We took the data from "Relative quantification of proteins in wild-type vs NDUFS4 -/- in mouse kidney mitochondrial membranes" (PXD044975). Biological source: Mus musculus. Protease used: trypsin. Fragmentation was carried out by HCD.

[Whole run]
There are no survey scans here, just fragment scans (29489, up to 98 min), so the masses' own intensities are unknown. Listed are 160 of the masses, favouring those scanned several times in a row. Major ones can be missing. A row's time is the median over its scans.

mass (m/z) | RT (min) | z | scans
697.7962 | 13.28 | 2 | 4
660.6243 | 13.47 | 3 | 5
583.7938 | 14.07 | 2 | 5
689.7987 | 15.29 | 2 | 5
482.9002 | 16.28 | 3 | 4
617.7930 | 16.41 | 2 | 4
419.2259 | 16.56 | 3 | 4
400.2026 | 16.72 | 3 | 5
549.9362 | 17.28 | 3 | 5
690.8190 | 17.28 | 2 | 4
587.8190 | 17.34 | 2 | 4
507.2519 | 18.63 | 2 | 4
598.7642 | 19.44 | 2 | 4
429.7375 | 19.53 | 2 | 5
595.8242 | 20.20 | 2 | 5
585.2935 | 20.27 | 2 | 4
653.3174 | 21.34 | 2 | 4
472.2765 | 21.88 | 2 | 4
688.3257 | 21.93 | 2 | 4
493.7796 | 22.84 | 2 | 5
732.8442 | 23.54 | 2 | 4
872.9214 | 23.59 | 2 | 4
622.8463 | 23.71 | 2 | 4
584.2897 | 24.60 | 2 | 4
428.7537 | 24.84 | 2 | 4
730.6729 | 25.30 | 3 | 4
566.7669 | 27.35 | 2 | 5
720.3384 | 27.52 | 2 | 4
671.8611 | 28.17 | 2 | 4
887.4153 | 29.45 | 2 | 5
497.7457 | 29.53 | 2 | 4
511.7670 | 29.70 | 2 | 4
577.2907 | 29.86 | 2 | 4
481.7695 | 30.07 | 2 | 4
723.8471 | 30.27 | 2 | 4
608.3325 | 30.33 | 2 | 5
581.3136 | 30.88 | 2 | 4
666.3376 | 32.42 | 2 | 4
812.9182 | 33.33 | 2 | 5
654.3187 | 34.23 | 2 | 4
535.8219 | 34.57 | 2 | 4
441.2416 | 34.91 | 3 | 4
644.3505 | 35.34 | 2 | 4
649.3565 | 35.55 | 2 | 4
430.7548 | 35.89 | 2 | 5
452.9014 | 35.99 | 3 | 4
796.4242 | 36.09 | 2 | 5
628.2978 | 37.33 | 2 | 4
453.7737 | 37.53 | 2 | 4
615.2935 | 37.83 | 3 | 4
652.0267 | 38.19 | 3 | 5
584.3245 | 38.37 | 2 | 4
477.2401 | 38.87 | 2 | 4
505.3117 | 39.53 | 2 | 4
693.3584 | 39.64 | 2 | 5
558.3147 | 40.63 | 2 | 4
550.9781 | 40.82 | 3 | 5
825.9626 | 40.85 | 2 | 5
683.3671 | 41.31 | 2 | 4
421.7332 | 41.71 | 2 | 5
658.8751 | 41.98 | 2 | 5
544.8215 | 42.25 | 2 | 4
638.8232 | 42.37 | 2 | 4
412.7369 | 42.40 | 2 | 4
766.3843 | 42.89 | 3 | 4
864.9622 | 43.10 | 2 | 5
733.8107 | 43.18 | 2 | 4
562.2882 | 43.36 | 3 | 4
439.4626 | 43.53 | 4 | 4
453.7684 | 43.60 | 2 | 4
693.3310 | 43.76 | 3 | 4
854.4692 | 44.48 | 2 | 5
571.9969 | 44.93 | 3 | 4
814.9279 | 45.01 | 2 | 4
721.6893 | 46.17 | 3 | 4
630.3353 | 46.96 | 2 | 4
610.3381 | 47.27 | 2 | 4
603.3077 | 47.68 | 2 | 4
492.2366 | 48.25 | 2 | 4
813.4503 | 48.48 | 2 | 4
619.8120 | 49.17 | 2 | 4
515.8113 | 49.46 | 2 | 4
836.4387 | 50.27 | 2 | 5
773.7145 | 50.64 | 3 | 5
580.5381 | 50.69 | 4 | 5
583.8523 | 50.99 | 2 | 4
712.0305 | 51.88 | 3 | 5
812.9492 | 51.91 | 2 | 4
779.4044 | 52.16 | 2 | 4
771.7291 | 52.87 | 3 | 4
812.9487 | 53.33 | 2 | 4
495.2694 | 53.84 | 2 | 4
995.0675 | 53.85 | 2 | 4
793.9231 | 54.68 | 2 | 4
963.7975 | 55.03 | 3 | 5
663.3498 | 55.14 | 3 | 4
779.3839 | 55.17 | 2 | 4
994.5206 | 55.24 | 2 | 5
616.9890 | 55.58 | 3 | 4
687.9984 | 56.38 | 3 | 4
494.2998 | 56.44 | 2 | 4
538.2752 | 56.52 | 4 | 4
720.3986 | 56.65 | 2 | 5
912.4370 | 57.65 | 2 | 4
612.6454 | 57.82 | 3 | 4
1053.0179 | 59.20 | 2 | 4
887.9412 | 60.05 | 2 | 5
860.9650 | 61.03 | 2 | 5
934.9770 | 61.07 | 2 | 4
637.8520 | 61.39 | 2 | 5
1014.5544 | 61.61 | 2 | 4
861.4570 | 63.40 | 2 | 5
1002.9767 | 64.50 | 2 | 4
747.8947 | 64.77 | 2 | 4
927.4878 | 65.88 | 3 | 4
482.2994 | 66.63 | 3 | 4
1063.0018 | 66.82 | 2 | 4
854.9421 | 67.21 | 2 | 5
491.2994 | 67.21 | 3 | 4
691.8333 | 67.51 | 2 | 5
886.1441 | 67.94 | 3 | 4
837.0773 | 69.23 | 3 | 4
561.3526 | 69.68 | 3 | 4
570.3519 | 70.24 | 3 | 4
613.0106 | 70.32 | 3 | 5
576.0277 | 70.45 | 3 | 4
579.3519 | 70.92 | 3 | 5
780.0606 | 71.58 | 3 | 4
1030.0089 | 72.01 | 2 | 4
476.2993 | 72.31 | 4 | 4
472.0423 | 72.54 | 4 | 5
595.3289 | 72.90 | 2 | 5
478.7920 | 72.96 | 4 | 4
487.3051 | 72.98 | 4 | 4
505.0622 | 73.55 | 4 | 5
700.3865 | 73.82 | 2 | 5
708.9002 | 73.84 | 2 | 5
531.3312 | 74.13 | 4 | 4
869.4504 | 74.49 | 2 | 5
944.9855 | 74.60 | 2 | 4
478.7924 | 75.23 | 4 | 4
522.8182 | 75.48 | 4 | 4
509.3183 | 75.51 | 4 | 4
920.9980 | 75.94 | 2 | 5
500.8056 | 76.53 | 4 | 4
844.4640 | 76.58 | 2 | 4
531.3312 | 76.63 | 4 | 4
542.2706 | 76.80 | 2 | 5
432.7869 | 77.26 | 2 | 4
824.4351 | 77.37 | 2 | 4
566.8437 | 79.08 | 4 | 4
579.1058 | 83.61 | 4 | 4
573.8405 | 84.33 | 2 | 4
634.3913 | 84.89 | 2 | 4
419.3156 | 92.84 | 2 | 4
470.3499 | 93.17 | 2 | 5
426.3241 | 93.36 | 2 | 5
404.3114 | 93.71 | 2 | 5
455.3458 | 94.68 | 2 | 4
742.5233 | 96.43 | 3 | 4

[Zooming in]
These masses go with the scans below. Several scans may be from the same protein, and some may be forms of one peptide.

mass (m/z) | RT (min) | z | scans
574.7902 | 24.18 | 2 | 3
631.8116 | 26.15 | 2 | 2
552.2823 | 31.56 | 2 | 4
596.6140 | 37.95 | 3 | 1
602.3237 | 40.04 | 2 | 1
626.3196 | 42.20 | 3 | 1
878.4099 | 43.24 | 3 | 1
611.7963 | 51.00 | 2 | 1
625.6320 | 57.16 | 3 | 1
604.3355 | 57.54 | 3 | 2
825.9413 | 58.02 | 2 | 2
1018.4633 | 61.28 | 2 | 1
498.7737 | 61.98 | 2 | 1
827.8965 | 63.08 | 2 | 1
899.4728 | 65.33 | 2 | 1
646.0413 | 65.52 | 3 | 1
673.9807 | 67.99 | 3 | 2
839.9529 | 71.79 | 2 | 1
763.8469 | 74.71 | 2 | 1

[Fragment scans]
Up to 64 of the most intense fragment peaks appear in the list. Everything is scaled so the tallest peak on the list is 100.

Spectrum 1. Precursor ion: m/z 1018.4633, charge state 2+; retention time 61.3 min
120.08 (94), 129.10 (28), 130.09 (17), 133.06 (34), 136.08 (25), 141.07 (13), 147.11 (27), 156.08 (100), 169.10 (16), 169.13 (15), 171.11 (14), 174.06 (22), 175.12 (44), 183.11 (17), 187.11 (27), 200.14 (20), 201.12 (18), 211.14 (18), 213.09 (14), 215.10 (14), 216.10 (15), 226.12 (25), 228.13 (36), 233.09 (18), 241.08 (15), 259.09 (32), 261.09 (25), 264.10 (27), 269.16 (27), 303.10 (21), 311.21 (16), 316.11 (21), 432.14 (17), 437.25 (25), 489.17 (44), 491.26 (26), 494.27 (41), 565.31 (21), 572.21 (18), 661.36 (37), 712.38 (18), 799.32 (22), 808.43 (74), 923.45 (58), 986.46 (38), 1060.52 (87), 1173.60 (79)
Peak annotations:
  175.12 y1
  491.26 y4
  661.36 y6
  808.43 y7
  923.45 y8
  1060.52 y9
  1173.60 y10
  174.06 b1
  303.10 b2
  432.14 b3
  489.17 b4
  986.46 precursor-CH4SO^2
  171.11 internal-GI
  200.14 internal-NI-CO
  216.10 internal-QS
  228.13 internal-NI
  241.08 internal-EE-H2O
  259.09 internal-EE
  316.11 internal-EEG
  120.08 immonium F
Top candidate: [Acetyl]-MEEGM[Oxidation]NILHDFGIQSTR
Reliability: 0.99
Lower-ranked matches: none found
Protein: Glucose-6-phosphatase catalytic subunit 1 (G6pc1, P35576)

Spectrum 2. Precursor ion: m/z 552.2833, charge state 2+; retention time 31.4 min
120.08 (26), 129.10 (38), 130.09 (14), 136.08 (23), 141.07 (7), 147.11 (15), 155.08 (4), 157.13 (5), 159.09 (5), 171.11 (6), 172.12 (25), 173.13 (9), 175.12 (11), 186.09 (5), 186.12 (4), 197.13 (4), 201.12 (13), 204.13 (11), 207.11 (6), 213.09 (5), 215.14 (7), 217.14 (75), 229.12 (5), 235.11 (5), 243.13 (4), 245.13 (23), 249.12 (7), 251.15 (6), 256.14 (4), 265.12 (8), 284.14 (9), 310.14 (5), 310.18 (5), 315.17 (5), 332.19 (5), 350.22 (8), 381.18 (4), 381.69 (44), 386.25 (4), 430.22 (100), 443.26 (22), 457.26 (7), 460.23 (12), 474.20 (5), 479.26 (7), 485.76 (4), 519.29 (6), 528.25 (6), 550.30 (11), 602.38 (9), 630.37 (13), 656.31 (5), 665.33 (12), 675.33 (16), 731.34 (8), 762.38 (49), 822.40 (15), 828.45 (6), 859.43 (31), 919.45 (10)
Peak annotations:
  147.11 y1
  204.13 y2
  332.19 y3
  479.26 y4
  550.30 y5
  665.33 y6
  762.38 y7
  381.69 y7^2
  859.43 y8
  430.22 y8^2
  245.13 b2
  129.10 y1-H2O
  130.09 y1-NH3
  186.12 y2-H2O
  315.17 y3-NH3
  217.14 a2
  213.09 internal-PD
  310.14 internal-PPD
  381.18 internal-PPDA
  656.31 internal-PPDAFQ
  120.08 immonium F
Top candidate: MLPPDAFQGK
Reliability: 0.99
Lower-ranked matches: none found
Protein: 2,4-dienoyl-CoA reductase [(3E)-enoyl-CoA-producing], mitochondrial (Decr1, Q9CQ62)

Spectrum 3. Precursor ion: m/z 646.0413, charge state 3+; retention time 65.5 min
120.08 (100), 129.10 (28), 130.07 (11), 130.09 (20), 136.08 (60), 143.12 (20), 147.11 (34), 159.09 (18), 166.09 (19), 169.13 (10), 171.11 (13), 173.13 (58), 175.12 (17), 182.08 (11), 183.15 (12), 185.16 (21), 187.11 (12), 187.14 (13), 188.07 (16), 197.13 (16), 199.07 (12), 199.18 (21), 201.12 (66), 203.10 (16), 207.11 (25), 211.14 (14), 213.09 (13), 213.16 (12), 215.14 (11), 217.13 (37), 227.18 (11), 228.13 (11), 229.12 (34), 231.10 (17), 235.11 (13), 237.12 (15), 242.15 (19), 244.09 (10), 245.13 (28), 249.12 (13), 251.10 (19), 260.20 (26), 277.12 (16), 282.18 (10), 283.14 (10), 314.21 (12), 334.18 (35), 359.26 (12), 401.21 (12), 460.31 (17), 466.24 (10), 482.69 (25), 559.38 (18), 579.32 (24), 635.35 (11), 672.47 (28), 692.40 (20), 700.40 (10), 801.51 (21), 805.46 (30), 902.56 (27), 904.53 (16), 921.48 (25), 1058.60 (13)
Peak annotations:
  147.11 y1
  260.20 y2
  359.26 y3
  460.31 y4
  559.38 y5
  672.47 y6
  801.51 y7
  902.56 y8
  201.12 b2
  466.24 b4
  579.32 b5
  921.48 b9
  129.10 y1-H2O
  130.09 y1-NH3
  173.13 a2
  314.21 internal-LVT
Top candidate: SIQHLLGDGLTELVTVIK
Reliability: 0.99
Lower-ranked matches: none found
Protein: Peroxisomal biogenesis factor 3 (Pex3, Q9QXY9)

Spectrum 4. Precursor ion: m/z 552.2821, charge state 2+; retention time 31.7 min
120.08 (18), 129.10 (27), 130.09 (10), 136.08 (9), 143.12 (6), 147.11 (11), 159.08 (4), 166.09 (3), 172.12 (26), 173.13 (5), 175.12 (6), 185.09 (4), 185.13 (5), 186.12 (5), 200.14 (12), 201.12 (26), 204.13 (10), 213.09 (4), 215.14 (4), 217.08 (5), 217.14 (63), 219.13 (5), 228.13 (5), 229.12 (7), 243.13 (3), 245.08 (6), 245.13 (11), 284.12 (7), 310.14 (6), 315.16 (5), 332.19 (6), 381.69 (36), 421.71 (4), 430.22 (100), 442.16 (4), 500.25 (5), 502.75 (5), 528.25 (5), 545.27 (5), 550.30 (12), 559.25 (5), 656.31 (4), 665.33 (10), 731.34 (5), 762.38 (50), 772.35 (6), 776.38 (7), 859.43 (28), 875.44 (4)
Same precursor as scan 2 and at about the same time. Recurring here: scan 2's y2, y3, y5, y6, y7, y7^2, y8 and y8^2.
Peak annotations:
  147.11 y1
  204.13 y2
  332.19 y3
  550.30 y5
  665.33 y6
  762.38 y7
  381.69 y7^2
  859.43 y8
  430.22 y8^2
  245.13 b2
  129.10 y1-H2O
  130.09 y1-NH3
  186.12 y2-H2O
  315.16 y3-NH3
  421.71 y8-NH3^2
  217.14 a2
  185.09 internal-PD-CO
  213.09 internal-PD
  284.12 internal-PDA
  310.14 internal-PPD
  528.25 internal-PPDAF
  559.25 internal-PDAFQ
  656.31 internal-PPDAFQ
  120.08 immonium F
Top candidate: MLPPDAFQGK
Reliability: 0.99
Lower-ranked matches: none found
Protein: 2,4-dienoyl-CoA reductase [(3E)-enoyl-CoA-producing], mitochondrial (Decr1, Q9CQ62)

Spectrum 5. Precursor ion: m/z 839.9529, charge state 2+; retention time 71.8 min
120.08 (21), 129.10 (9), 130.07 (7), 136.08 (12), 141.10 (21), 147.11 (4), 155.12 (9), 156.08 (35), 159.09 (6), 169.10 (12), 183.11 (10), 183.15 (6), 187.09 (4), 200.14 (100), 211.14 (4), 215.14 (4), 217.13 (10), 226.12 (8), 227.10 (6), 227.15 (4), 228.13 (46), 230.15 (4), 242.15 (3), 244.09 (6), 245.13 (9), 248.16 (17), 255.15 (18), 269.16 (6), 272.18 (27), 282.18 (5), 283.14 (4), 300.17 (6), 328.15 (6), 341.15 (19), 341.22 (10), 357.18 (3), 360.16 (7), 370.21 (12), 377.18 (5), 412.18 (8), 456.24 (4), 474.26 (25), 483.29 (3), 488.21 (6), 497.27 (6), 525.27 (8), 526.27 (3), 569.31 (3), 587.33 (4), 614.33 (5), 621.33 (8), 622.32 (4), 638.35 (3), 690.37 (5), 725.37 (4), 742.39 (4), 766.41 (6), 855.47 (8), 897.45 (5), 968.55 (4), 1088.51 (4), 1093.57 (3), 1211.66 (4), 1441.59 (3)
Peak annotations:
  156.08 y1
  269.16 y2
  370.21 y3
  483.29 y4
  614.33 y5
  742.39 y6
  855.47 y7
  968.55 y8
  1211.66 y11
  690.37 y13^2
  300.17 b2
  725.37 y6-NH3
  569.31 y10-NH3^2
  272.18 a2
  226.12 internal-PAG
  244.09 internal-AGD
  282.18 internal-LPA
  341.15 internal-PAGD
  357.18 internal-GDAL
  412.18 internal-PAGDA
  525.27 internal-PAGDAL
  159.09 immonium W
Top candidate: WLPAGDALLQMITIH
Reliability: 0.99
Lower-ranked matches: none found
Protein: Elongation factor 2 (Eef2, P58252)

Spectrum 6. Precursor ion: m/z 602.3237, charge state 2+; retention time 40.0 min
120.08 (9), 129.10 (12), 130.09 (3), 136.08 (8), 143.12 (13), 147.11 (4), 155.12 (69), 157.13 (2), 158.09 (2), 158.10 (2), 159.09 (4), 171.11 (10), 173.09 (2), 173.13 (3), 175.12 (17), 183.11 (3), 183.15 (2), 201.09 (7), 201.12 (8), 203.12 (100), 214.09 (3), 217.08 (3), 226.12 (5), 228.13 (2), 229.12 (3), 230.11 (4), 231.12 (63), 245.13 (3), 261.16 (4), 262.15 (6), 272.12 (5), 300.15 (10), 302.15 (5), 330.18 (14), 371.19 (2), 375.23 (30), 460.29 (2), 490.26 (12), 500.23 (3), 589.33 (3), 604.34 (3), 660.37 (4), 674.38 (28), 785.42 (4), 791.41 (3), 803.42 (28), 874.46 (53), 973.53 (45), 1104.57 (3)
Peak annotations:
  175.12 y1
  262.15 y2
  375.23 y3
  490.26 y4
  674.38 y6
  803.42 y7
  874.46 y8
  973.53 y9
  1104.57 y10
  231.12 b2
  330.18 b3
  158.09 y1-NH3
  245.13 y2-NH3
  785.42 y7-H2O
  203.12 a2
  143.12 internal-VA-CO
  171.11 internal-VA
  173.09 internal-AE-CO
  173.13 internal-IS-CO
  183.11 internal-IS-H2O
  201.09 internal-AE
  201.12 internal-IS
  229.12 internal-LD
  272.12 internal-AEA
  300.15 internal-VAE
  302.15 internal-MVA
  371.19 internal-VAEA
Top candidate: VMVAEALDISR
Reliability: 0.99
Lower-ranked matches: none found
Protein: Succinate--CoA ligase [GDP-forming] subunit beta, mitochondrial (Suclg2, Q9Z2I8)
Further peaks fit a co-eluting peptide: KTQEQLASEMAELTAR, charge 3, m/z 602.64; its peaks: y4 460.29, y5 589.33, y6 660.37, y7 791.41

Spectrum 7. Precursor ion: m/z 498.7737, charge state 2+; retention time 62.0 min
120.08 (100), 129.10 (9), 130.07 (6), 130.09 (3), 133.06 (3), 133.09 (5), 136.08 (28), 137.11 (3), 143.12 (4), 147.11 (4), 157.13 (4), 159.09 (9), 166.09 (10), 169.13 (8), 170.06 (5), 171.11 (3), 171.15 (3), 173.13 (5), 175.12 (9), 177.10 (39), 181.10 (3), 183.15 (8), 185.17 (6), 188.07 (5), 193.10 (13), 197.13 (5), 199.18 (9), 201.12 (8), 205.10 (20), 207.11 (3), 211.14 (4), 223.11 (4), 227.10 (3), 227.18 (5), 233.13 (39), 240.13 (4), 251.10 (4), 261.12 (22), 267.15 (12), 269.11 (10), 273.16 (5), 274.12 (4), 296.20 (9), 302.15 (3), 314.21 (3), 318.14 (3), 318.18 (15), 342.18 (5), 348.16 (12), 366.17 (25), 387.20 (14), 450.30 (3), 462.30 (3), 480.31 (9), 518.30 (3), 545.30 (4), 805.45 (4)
Peak annotations:
  269.11 y2
  366.17 y3
  205.10 b2
  318.18 b3
  518.30 b5
  251.10 y2-H2O
  348.16 y3-H2O
  177.10 a2
  173.13 internal-IS-CO
  183.15 internal-IP-CO
  199.18 internal-LI-CO
  201.12 internal-IS
  211.14 internal-IP
  227.18 internal-LI
  233.13 internal-PY-CO
  261.12 internal-PY
  296.20 internal-LIS-H2O
  314.21 internal-LIS
  120.08 immonium F
  136.08 immonium Y
Top candidate: GFLISIPYS
Reliability: 0.98
Lower-ranked matches: none found
Protein: Na(+)/dicarboxylate cotransporter 3 (Slc13a3, Q91Y63)

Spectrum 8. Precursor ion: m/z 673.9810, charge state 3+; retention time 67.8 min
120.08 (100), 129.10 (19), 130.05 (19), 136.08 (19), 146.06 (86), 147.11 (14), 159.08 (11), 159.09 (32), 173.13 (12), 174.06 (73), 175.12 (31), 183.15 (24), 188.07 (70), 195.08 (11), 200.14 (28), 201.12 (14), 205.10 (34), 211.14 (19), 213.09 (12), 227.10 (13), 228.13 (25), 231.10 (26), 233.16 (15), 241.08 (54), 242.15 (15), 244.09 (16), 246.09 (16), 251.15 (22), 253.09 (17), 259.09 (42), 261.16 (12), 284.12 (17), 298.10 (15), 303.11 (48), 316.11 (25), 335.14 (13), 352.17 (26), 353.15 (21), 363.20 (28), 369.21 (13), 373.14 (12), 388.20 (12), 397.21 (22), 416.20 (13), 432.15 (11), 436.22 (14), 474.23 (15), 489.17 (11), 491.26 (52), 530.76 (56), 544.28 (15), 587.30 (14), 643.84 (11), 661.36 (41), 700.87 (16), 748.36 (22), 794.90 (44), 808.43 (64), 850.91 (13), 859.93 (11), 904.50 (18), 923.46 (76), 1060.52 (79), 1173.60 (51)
Against scan 1, the neutral mass is about 15.99 Da lighter. Recurring here: that scan's b4, y1, y4, y6, y7, y8, y9 and y10.
Peak annotations:
  175.12 y1
  363.20 y3
  491.26 y4
  661.36 y6
  808.43 y7
  923.46 y8
  1060.52 y9
  530.76 y9^2
  1173.60 y10
  587.30 y10^2
  643.84 y11^2
  700.87 y12^2
  794.90 y14^2
  174.06 b1
  432.15 b3
  489.17 b4
  474.23 y4-NH3
  850.91 y15-NH3^2
  146.06 a1
  200.14 internal-NI-CO
  205.10 internal-FG
  228.13 internal-NI
  231.10 internal-EE-CO
  241.08 internal-EE-H2O
  242.15 internal-IQ
  246.09 internal-MN
  251.15 internal-LH
  253.09 internal-HD
  259.09 internal-EE
  298.10 internal-EEG-H2O
  316.11 internal-EEG
  416.20 internal-GMNI
  120.08 immonium F
Top candidate: [Acetyl]-MEEGMNILHDFGIQSTR
Reliability: 0.99
Lower-ranked matches: none found
Protein: Glucose-6-phosphatase catalytic subunit 1 (G6pc1, P35576)

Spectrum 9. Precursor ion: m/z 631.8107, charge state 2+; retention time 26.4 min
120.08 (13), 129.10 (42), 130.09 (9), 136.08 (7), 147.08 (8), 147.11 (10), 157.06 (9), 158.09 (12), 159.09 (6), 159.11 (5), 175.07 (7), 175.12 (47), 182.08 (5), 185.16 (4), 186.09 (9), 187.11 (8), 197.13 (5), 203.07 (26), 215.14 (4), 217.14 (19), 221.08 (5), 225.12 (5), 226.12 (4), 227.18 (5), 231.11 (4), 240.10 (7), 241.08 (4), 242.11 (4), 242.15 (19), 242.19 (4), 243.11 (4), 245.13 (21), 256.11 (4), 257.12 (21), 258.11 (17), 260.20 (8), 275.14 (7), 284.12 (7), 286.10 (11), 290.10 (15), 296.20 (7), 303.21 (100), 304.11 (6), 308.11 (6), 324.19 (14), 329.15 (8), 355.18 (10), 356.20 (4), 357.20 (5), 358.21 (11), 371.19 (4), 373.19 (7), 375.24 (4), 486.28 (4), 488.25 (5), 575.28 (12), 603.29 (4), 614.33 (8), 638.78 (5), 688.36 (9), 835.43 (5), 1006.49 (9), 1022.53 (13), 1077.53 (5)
Peak annotations:
  175.12 y1
  488.25 y4
  575.28 y5
  688.36 y6
  835.43 y7
  1006.49 y9
  1077.53 y10
  186.09 b2
  257.12 b3
  240.10 b3-NH3
  158.09 a2
  120.08 immonium F
Top candidate: NAAGNFISPSER
Reliability: 0.99
Lower-ranked matches: none found
Protein: 2,4-dienoyl-CoA reductase [(3E)-enoyl-CoA-producing], mitochondrial (Decr1, Q9CQ62)

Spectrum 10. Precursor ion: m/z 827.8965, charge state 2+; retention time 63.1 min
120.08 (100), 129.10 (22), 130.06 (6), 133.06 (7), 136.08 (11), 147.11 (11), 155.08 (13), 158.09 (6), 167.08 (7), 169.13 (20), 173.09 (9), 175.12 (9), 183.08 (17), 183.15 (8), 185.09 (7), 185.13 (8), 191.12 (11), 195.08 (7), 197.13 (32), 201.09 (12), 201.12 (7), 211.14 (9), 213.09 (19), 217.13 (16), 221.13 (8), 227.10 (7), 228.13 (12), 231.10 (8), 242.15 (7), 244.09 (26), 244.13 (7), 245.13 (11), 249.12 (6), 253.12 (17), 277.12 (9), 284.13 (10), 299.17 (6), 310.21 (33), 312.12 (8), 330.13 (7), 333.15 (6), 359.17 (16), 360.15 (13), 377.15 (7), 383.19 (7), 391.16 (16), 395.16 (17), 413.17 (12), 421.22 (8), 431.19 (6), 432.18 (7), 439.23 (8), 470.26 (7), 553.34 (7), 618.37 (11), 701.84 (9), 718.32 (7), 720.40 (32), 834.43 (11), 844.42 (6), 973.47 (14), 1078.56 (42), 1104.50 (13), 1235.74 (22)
Peak annotations:
  253.12 y2
  244.13 b2
  844.42 b7
  973.47 b8
  1104.50 b9
  701.84 b12^2
  227.10 b2-NH3
  299.17 internal-LNA
  333.15 internal-NAF
  470.26 internal-VLQE
  120.08 immonium F
Top candidate: KDVLQEMEMLNAFS
Reliability: 0.75
Lower-ranked matches: none found
Protein: Vesicle-fusing ATPase (Nsf, P46460), if the peptide is right

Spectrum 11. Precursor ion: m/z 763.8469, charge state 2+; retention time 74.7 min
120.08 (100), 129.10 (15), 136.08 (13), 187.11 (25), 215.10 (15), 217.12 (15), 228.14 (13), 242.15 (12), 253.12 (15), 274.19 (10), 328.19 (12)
Peak annotations:
  253.12 y2
  215.10 b2
  328.19 b3
  187.11 a2
  228.14 internal-LN
  242.15 internal-LQ
  120.08 immonium F
Top candidate: DVLQEMEMLNAFS
Reliability: 0.70
Lower-ranked matches: none found
Protein: Vesicle-fusing ATPase (Nsf, P46460), if the peptide is right

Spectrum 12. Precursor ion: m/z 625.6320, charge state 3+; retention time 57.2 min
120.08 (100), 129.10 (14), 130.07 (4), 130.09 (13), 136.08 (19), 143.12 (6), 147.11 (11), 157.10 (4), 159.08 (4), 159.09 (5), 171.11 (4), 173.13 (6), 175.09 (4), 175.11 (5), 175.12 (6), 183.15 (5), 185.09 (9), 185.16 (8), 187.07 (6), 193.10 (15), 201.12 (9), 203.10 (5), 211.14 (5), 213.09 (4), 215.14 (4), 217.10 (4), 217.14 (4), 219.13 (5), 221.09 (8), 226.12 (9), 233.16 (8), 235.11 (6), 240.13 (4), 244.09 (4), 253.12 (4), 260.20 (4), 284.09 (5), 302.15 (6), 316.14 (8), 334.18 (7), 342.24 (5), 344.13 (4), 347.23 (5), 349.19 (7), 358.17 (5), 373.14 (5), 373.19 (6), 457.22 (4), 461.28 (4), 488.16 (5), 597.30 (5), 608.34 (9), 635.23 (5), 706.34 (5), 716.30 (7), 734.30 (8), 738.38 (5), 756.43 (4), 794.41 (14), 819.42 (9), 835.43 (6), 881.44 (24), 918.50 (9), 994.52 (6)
Peak annotations:
  147.11 y1
  260.20 y2
  347.23 y3
  461.28 y4
  608.34 y5
  794.41 y7
  881.44 y8
  994.52 y9
  635.23 b6
  734.30 b7
  129.10 y1-H2O
  130.09 y1-NH3
  235.11 a2
  159.08 internal-GE-CO
  173.13 internal-LS-CO
  187.07 internal-GE
  201.12 internal-LS
  244.09 internal-GGE
  373.14 internal-GGEE
  120.08 immonium F
Top candidate: FDGGEEVFLSGEFNSLK
Reliability: 0.99
Lower-ranked matches: none found
Protein: 2,4-dienoyl-CoA reductase [(3E)-enoyl-CoA-producing], mitochondrial (Decr1, Q9CQ62)

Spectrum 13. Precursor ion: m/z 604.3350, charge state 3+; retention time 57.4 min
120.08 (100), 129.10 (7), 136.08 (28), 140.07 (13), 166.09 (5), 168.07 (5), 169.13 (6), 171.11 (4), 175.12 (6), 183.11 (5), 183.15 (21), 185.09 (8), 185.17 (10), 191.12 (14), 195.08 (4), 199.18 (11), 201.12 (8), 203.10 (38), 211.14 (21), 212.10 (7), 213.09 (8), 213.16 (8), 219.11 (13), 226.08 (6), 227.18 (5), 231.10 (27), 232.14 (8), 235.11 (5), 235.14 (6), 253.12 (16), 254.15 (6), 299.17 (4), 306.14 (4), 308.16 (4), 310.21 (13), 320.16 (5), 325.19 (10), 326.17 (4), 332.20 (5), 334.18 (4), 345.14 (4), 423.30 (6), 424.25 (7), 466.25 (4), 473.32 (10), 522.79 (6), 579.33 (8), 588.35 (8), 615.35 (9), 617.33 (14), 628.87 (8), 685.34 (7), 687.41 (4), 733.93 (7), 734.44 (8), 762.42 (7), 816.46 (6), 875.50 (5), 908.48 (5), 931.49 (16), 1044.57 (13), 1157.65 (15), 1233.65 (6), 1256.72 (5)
Peak annotations:
  175.12 y1
  232.14 y2
  473.32 y4
  588.35 y5
  687.41 y6
  816.46 y7
  931.49 y8
  466.25 y8^2
  1044.57 y9
  522.79 y9^2
  1157.65 y10
  579.33 y10^2
  1256.72 y11
  628.87 y11^2
  733.93 y13^2
  231.10 b2
  345.14 b3
  213.09 b2-H2O
  203.10 a2
  310.21 internal-PLV
  325.19 internal-NPL
  423.30 internal-PLVL
  424.25 internal-NPLV
  734.44 y13^2 13C
Top candidate: TENPLVLIDEVDKIGR
Reliability: 0.99
Lower-ranked matches: none found
Protein: Lon protease homolog, mitochondrial (Lonp1, Q8CGK3)

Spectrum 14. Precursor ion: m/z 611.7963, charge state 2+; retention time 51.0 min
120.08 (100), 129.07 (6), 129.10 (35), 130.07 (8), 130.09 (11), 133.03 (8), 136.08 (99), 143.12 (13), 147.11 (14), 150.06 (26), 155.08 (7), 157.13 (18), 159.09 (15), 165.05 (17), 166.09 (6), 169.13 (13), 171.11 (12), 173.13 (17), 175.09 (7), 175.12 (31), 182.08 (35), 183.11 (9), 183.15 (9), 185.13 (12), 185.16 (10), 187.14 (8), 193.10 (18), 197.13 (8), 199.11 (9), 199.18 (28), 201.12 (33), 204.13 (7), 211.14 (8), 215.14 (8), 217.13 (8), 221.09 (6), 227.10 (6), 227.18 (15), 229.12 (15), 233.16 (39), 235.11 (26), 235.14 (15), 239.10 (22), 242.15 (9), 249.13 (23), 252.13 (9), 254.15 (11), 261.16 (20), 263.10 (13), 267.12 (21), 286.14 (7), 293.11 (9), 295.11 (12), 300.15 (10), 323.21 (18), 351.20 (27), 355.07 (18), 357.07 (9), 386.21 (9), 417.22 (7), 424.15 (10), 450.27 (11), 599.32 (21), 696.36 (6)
Peak annotations:
  150.06 y1
  249.13 y2
  599.32 y6
  295.11 b2
  424.15 b3
  267.12 a2
  136.08 immonium Y
Top candidate: MYEVTPPGVVM
Reliability: 0.70
Lower-ranked matches: none found
Protein: Lon protease homolog, mitochondrial (Lonp1, Q8CGK3), if the peptide is right

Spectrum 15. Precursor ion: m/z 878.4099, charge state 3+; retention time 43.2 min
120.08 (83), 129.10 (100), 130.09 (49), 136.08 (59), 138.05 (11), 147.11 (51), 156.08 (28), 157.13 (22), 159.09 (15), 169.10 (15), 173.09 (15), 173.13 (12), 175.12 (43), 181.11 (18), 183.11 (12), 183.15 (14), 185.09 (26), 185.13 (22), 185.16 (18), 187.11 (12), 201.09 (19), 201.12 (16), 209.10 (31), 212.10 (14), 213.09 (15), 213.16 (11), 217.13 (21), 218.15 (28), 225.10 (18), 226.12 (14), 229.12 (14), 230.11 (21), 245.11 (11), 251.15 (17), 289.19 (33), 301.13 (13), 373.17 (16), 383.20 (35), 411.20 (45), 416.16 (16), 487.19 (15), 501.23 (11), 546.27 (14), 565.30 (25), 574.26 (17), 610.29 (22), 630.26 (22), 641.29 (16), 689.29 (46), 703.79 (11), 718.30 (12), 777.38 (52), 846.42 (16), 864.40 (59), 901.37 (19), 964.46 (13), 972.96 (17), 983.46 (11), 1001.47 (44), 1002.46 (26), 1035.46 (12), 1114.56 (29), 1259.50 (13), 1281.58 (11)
Peak annotations:
  147.11 y1
  218.15 y2
  289.19 y3
  565.30 y5
  777.38 y7
  864.40 y8
  1001.47 y9
  501.23 y9^2
  1114.56 y10
  972.96 y17^2
  411.20 b4
  574.26 b5
  689.29 b6
  901.37 b8
  1259.50 b11
  630.26 b11^2
  703.79 b12^2
  129.10 y1-H2O
  130.09 y1-NH3
  201.12 y2-NH3
  983.46 y9-H2O
  964.46 y17-NH3^2
  185.09 b2-H2O
  383.20 a4
  546.27 a5
  173.09 internal-TA
  181.11 internal-AH-CO
  201.09 internal-EA
  209.10 internal-AH
  212.10 internal-TQ-H2O
  213.09 internal-DP
  225.10 internal-HS
  230.11 internal-TQ
  251.15 internal-LH
  301.13 internal-HY
  416.16 internal-HYD
  487.19 internal-AHYD
  718.30 internal-PDTQEF
  120.08 immonium F
  136.08 immonium Y
Top candidate: TTAHYDPDTQEFILHSPDFEAAK
Reliability: 0.99
Lower-ranked matches: none found
Protein: Peroxisomal acyl-coenzyme A oxidase 3 (Acox3, Q9EPL9)

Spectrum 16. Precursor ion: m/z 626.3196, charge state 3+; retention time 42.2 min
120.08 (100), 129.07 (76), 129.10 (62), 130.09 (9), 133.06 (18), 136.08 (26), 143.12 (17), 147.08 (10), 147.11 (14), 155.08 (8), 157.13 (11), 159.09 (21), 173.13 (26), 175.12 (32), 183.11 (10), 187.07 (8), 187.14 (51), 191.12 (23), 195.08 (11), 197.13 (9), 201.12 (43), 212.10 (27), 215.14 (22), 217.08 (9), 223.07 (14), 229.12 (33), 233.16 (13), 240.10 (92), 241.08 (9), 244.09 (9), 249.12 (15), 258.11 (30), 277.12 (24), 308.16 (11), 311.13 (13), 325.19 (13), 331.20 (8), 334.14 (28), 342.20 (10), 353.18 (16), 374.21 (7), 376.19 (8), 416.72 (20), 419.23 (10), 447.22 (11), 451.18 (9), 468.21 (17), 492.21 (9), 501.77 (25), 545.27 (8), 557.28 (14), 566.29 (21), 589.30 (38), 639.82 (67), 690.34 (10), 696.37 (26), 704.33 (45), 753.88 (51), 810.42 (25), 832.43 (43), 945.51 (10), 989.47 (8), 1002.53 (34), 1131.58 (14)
Peak annotations:
  175.12 y1
  374.21 y3
  589.30 y5
  704.33 y6
  832.43 y7
  416.72 y7^2
  945.51 y8
  1002.53 y9
  501.77 y9^2
  1131.58 y10
  566.29 y10^2
  639.82 y11^2
  696.37 y12^2
  753.88 y13^2
  810.42 y14^2
  258.11 b2
  557.28 y10-H2O^2
  240.10 b2-H2O
  241.08 b2-NH3
  353.18 b3-H2O
  468.21 b4-H2O
  187.07 internal-EG
  201.12 internal-ID-CO
  229.12 internal-ID
  249.12 internal-FE-CO
  277.12 internal-FE
  334.14 internal-FEG
  342.20 internal-IDI
  376.19 internal-DIF
  447.22 internal-IFEG
  120.08 immonium F
Top candidate: EQIDIFEGIKDSQAQR
Reliability: 0.99
Lower-ranked matches: none found
Protein: Succinate--CoA ligase [GDP-forming] subunit beta, mitochondrial (Suclg2, Q9Z2I8)

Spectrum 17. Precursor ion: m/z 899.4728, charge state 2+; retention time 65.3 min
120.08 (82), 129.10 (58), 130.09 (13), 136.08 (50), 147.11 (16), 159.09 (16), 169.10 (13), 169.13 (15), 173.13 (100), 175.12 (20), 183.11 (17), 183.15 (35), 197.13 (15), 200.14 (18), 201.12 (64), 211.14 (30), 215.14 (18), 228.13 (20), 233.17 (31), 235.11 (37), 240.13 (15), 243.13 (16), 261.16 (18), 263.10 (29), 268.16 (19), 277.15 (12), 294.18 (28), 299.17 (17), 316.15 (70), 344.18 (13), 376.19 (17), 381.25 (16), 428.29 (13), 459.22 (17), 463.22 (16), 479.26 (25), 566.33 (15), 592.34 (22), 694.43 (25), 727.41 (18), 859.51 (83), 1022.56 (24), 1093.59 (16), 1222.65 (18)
Peak annotations:
  294.18 y2
  479.26 y4
  592.34 y5
  859.51 y8
  1022.56 y9
  1093.59 y10
  1222.65 y11
  201.12 b2
  316.15 b3
  463.22 b4
  277.15 y2-NH3
  183.11 b2-H2O
  173.13 a2
  215.14 internal-LE-CO
  233.17 internal-FL-CO
  235.11 internal-AY
  243.13 internal-LE
  261.16 internal-FL
  263.10 internal-DF
  268.16 internal-PGI
  299.17 internal-LGQ
  376.19 internal-DFL
  381.25 internal-PGIL
  566.33 internal-PGILGQ
  120.08 immonium F
  136.08 immonium Y
Top candidate: TVDFLEAYPGILGQKF
Reliability: 0.99
Lower-ranked matches: none found
Protein: Peroxisomal acyl-coenzyme A oxidase 3 (Acox3, Q9EPL9)

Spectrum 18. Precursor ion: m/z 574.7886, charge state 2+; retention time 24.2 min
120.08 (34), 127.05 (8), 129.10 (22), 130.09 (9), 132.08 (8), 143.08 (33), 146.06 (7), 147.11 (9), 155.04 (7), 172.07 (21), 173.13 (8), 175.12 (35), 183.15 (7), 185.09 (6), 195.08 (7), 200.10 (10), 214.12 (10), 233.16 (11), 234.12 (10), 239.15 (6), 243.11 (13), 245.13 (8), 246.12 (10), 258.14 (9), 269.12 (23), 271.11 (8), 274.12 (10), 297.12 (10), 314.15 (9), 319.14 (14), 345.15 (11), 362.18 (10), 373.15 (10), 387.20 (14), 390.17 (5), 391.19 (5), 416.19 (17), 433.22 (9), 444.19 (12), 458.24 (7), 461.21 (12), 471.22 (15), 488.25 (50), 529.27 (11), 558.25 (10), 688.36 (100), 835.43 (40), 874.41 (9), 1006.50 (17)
Against scan 9, this peptide measures about 114.04 Da lighter. Shared peaks include scan 9's y1, y4, y6, y7 and y9. Moved by the same mass: that scan's b3 to 143.08 (b2 here).
Peak annotations:
  175.12 y1
  391.19 y3
  488.25 y4
  688.36 y6
  835.43 y7
  1006.50 y9
  143.08 b2
  200.10 b3
  314.15 b4
  461.21 b5
  471.22 y4-NH3
  558.25 y5-NH3
  297.12 b4-NH3
  444.19 b5-NH3
  433.22 a5
  172.07 internal-GN
  185.09 internal-SP
  243.11 internal-AGN
  319.14 internal-GNF
  390.17 internal-AGNF
  120.08 immonium F
Top candidate: AAGNFISPSER
Reliability: 0.99
Lower-ranked matches: none found
Protein: 2,4-dienoyl-CoA reductase [(3E)-enoyl-CoA-producing], mitochondrial (Decr1, Q9CQ62)

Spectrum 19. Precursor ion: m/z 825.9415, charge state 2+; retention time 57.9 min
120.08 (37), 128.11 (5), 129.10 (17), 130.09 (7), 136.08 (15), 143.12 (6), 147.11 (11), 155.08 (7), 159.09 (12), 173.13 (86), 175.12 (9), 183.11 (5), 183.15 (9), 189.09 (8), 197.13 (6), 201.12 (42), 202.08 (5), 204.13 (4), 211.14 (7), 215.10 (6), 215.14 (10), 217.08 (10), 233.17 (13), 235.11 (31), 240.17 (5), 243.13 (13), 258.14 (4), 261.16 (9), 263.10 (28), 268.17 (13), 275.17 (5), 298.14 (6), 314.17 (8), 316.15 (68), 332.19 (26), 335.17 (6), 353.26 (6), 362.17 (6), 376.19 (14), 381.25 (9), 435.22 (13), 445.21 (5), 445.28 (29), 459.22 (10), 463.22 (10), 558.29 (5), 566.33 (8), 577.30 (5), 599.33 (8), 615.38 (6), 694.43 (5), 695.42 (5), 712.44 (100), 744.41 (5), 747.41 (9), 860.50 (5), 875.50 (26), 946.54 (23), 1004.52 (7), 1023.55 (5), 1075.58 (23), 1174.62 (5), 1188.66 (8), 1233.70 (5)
Against scan 17, the neutral mass is about 147.06 Da lighter. Shared peaks include that scan's b2, b3 and b4. Shifted by that mass: that scan's y4 to 332.19 (y3 here), y5 to 445.28 (y4 here), y8 to 712.44 (y7 here), y9 to 875.50 (y8 here), y10 to 946.54 (y9 here).
Peak annotations:
  147.11 y1
  275.17 y2
  332.19 y3
  445.28 y4
  615.38 y6
  712.44 y7
  875.50 y8
  946.54 y9
  1075.58 y10
  1188.66 y11
  201.12 b2
  316.15 b3
  463.22 b4
  129.10 y1-H2O
  130.09 y1-NH3
  258.14 y2-NH3
  183.11 b2-H2O
  298.14 b3-H2O
  445.21 b4-H2O
  558.29 b5-H2O
  173.13 a2
  435.22 a4
  155.08 internal-PG
  215.10 internal-VD
  215.14 internal-LE-CO
  233.17 internal-FL-CO
  235.11 internal-AY
  243.13 internal-LE
  261.16 internal-FL
  263.10 internal-DF
  268.17 internal-PGI
  314.17 internal-LEA
  362.17 internal-VDF
  376.19 internal-DFL
  381.25 internal-PGIL
  566.33 internal-PGILGQ
  120.08 immonium F
  136.08 immonium Y
Top candidate: TVDFLEAYPGILGQK
Reliability: 0.99
Lower-ranked matches: none found
Protein: Peroxisomal acyl-coenzyme A oxidase 3 (Acox3, Q9EPL9)

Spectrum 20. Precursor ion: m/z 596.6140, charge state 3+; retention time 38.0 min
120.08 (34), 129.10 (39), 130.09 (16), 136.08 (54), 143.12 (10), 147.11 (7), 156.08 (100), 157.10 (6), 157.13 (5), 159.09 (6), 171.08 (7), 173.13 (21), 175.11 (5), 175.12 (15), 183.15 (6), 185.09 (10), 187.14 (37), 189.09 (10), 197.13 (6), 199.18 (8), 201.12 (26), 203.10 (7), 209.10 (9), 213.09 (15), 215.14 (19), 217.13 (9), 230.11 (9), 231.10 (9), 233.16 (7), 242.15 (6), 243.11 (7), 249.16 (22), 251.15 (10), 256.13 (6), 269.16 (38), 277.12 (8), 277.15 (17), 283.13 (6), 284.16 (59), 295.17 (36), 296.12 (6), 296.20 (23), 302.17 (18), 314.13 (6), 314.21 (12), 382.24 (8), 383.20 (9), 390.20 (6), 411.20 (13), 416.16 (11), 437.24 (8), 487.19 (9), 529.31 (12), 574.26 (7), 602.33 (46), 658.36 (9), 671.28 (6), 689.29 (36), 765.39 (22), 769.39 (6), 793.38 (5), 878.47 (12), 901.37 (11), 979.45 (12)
Relative to scan 15, this peptide measures about 845.39 Da lighter. The peaks in common include scan 15's b4, b5, b6 and b8. Shifted by that mass: scan 15's y9 to 156.08 (y1 here).
Peak annotations:
  156.08 y1
  269.16 y2
  382.24 y3
  529.31 y4
  658.36 y5
  203.10 b2
  411.20 b4
  574.26 b5
  689.29 b6
  901.37 b8
  251.15 y2-H2O
  769.39 y6-NH3
  185.09 b2-H2O
  256.13 b3-H2O
  671.28 b6-H2O
  175.11 a2
  383.20 a4
  296.12 internal-PDT-H2O
  314.13 internal-PDT
  390.20 internal-EFI
  416.16 internal-HYD
  487.19 internal-AHYD
  120.08 immonium F
  136.08 immonium Y
Top candidate: TTAHYDPDTQEFILH
Reliability: 0.99
Lower-ranked matches: none found
Protein: Peroxisomal acyl-coenzyme A oxidase 3 (Acox3, Q9EPL9)

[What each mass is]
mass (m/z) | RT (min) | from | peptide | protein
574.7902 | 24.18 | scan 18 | AAGNFISPSER | Decr1
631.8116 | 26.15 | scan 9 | NAAGNFISPSER | Decr1
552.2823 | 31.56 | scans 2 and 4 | MLPPDAFQGK | Decr1
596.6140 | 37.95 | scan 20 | TTAHYDPDTQEFILH | Acox3
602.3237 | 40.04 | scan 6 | VMVAEALDISR | Suclg2
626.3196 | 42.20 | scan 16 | EQIDIFEGIKDSQAQR | Suclg2
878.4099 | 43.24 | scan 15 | TTAHYDPDTQEFILHSPDFEAAK | Acox3
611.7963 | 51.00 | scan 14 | MYEVTPPGVVM (uncertain) | Lonp1, if the peptide is right
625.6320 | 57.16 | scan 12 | FDGGEEVFLSGEFNSLK | Decr1
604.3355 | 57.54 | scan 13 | TENPLVLIDEVDKIGR | Lonp1
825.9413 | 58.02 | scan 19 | TVDFLEAYPGILGQK | Acox3
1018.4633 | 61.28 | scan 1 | [Acetyl]-MEEGM[Oxidation]NILHDFGIQSTR | G6pc1
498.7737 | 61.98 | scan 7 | GFLISIPYS | Slc13a3
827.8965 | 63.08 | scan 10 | KDVLQEMEMLNAFS (uncertain) | Nsf, if the peptide is right
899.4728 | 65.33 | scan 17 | TVDFLEAYPGILGQKF | Acox3
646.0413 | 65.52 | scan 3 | SIQHLLGDGLTELVTVIK | Pex3
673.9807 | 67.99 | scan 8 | [Acetyl]-MEEGMNILHDFGIQSTR | G6pc1
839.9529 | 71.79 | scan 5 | WLPAGDALLQMITIH | Eef2
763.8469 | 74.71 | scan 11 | DVLQEMEMLNAFS (uncertain) | Nsf, if the peptide is right

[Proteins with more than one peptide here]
- Scans 2, 4, 9, 12 and 18: 4 peptides of 2,4-dienoyl-CoA reductase [(3E)-enoyl-CoA-producing], mitochondrial (Decr1, Q9CQ62). These scans cover residues 51-60, 144-155 and 299-315 of its 335 residues.
- Scans 6 and 16: 2 peptides of Succinate--CoA ligase [GDP-forming] subunit beta, mitochondrial (Suclg2, Q9Z2I8). These scans cover residues 141-151 and 192-207 of its 433 residues.
- Scans 15, 17, 19 and 20: 4 peptides of Peroxisomal acyl-coenzyme A oxidase 3 (Acox3, Q9EPL9). These scans cover residues 172-194 and 485-500 of its 700 residues.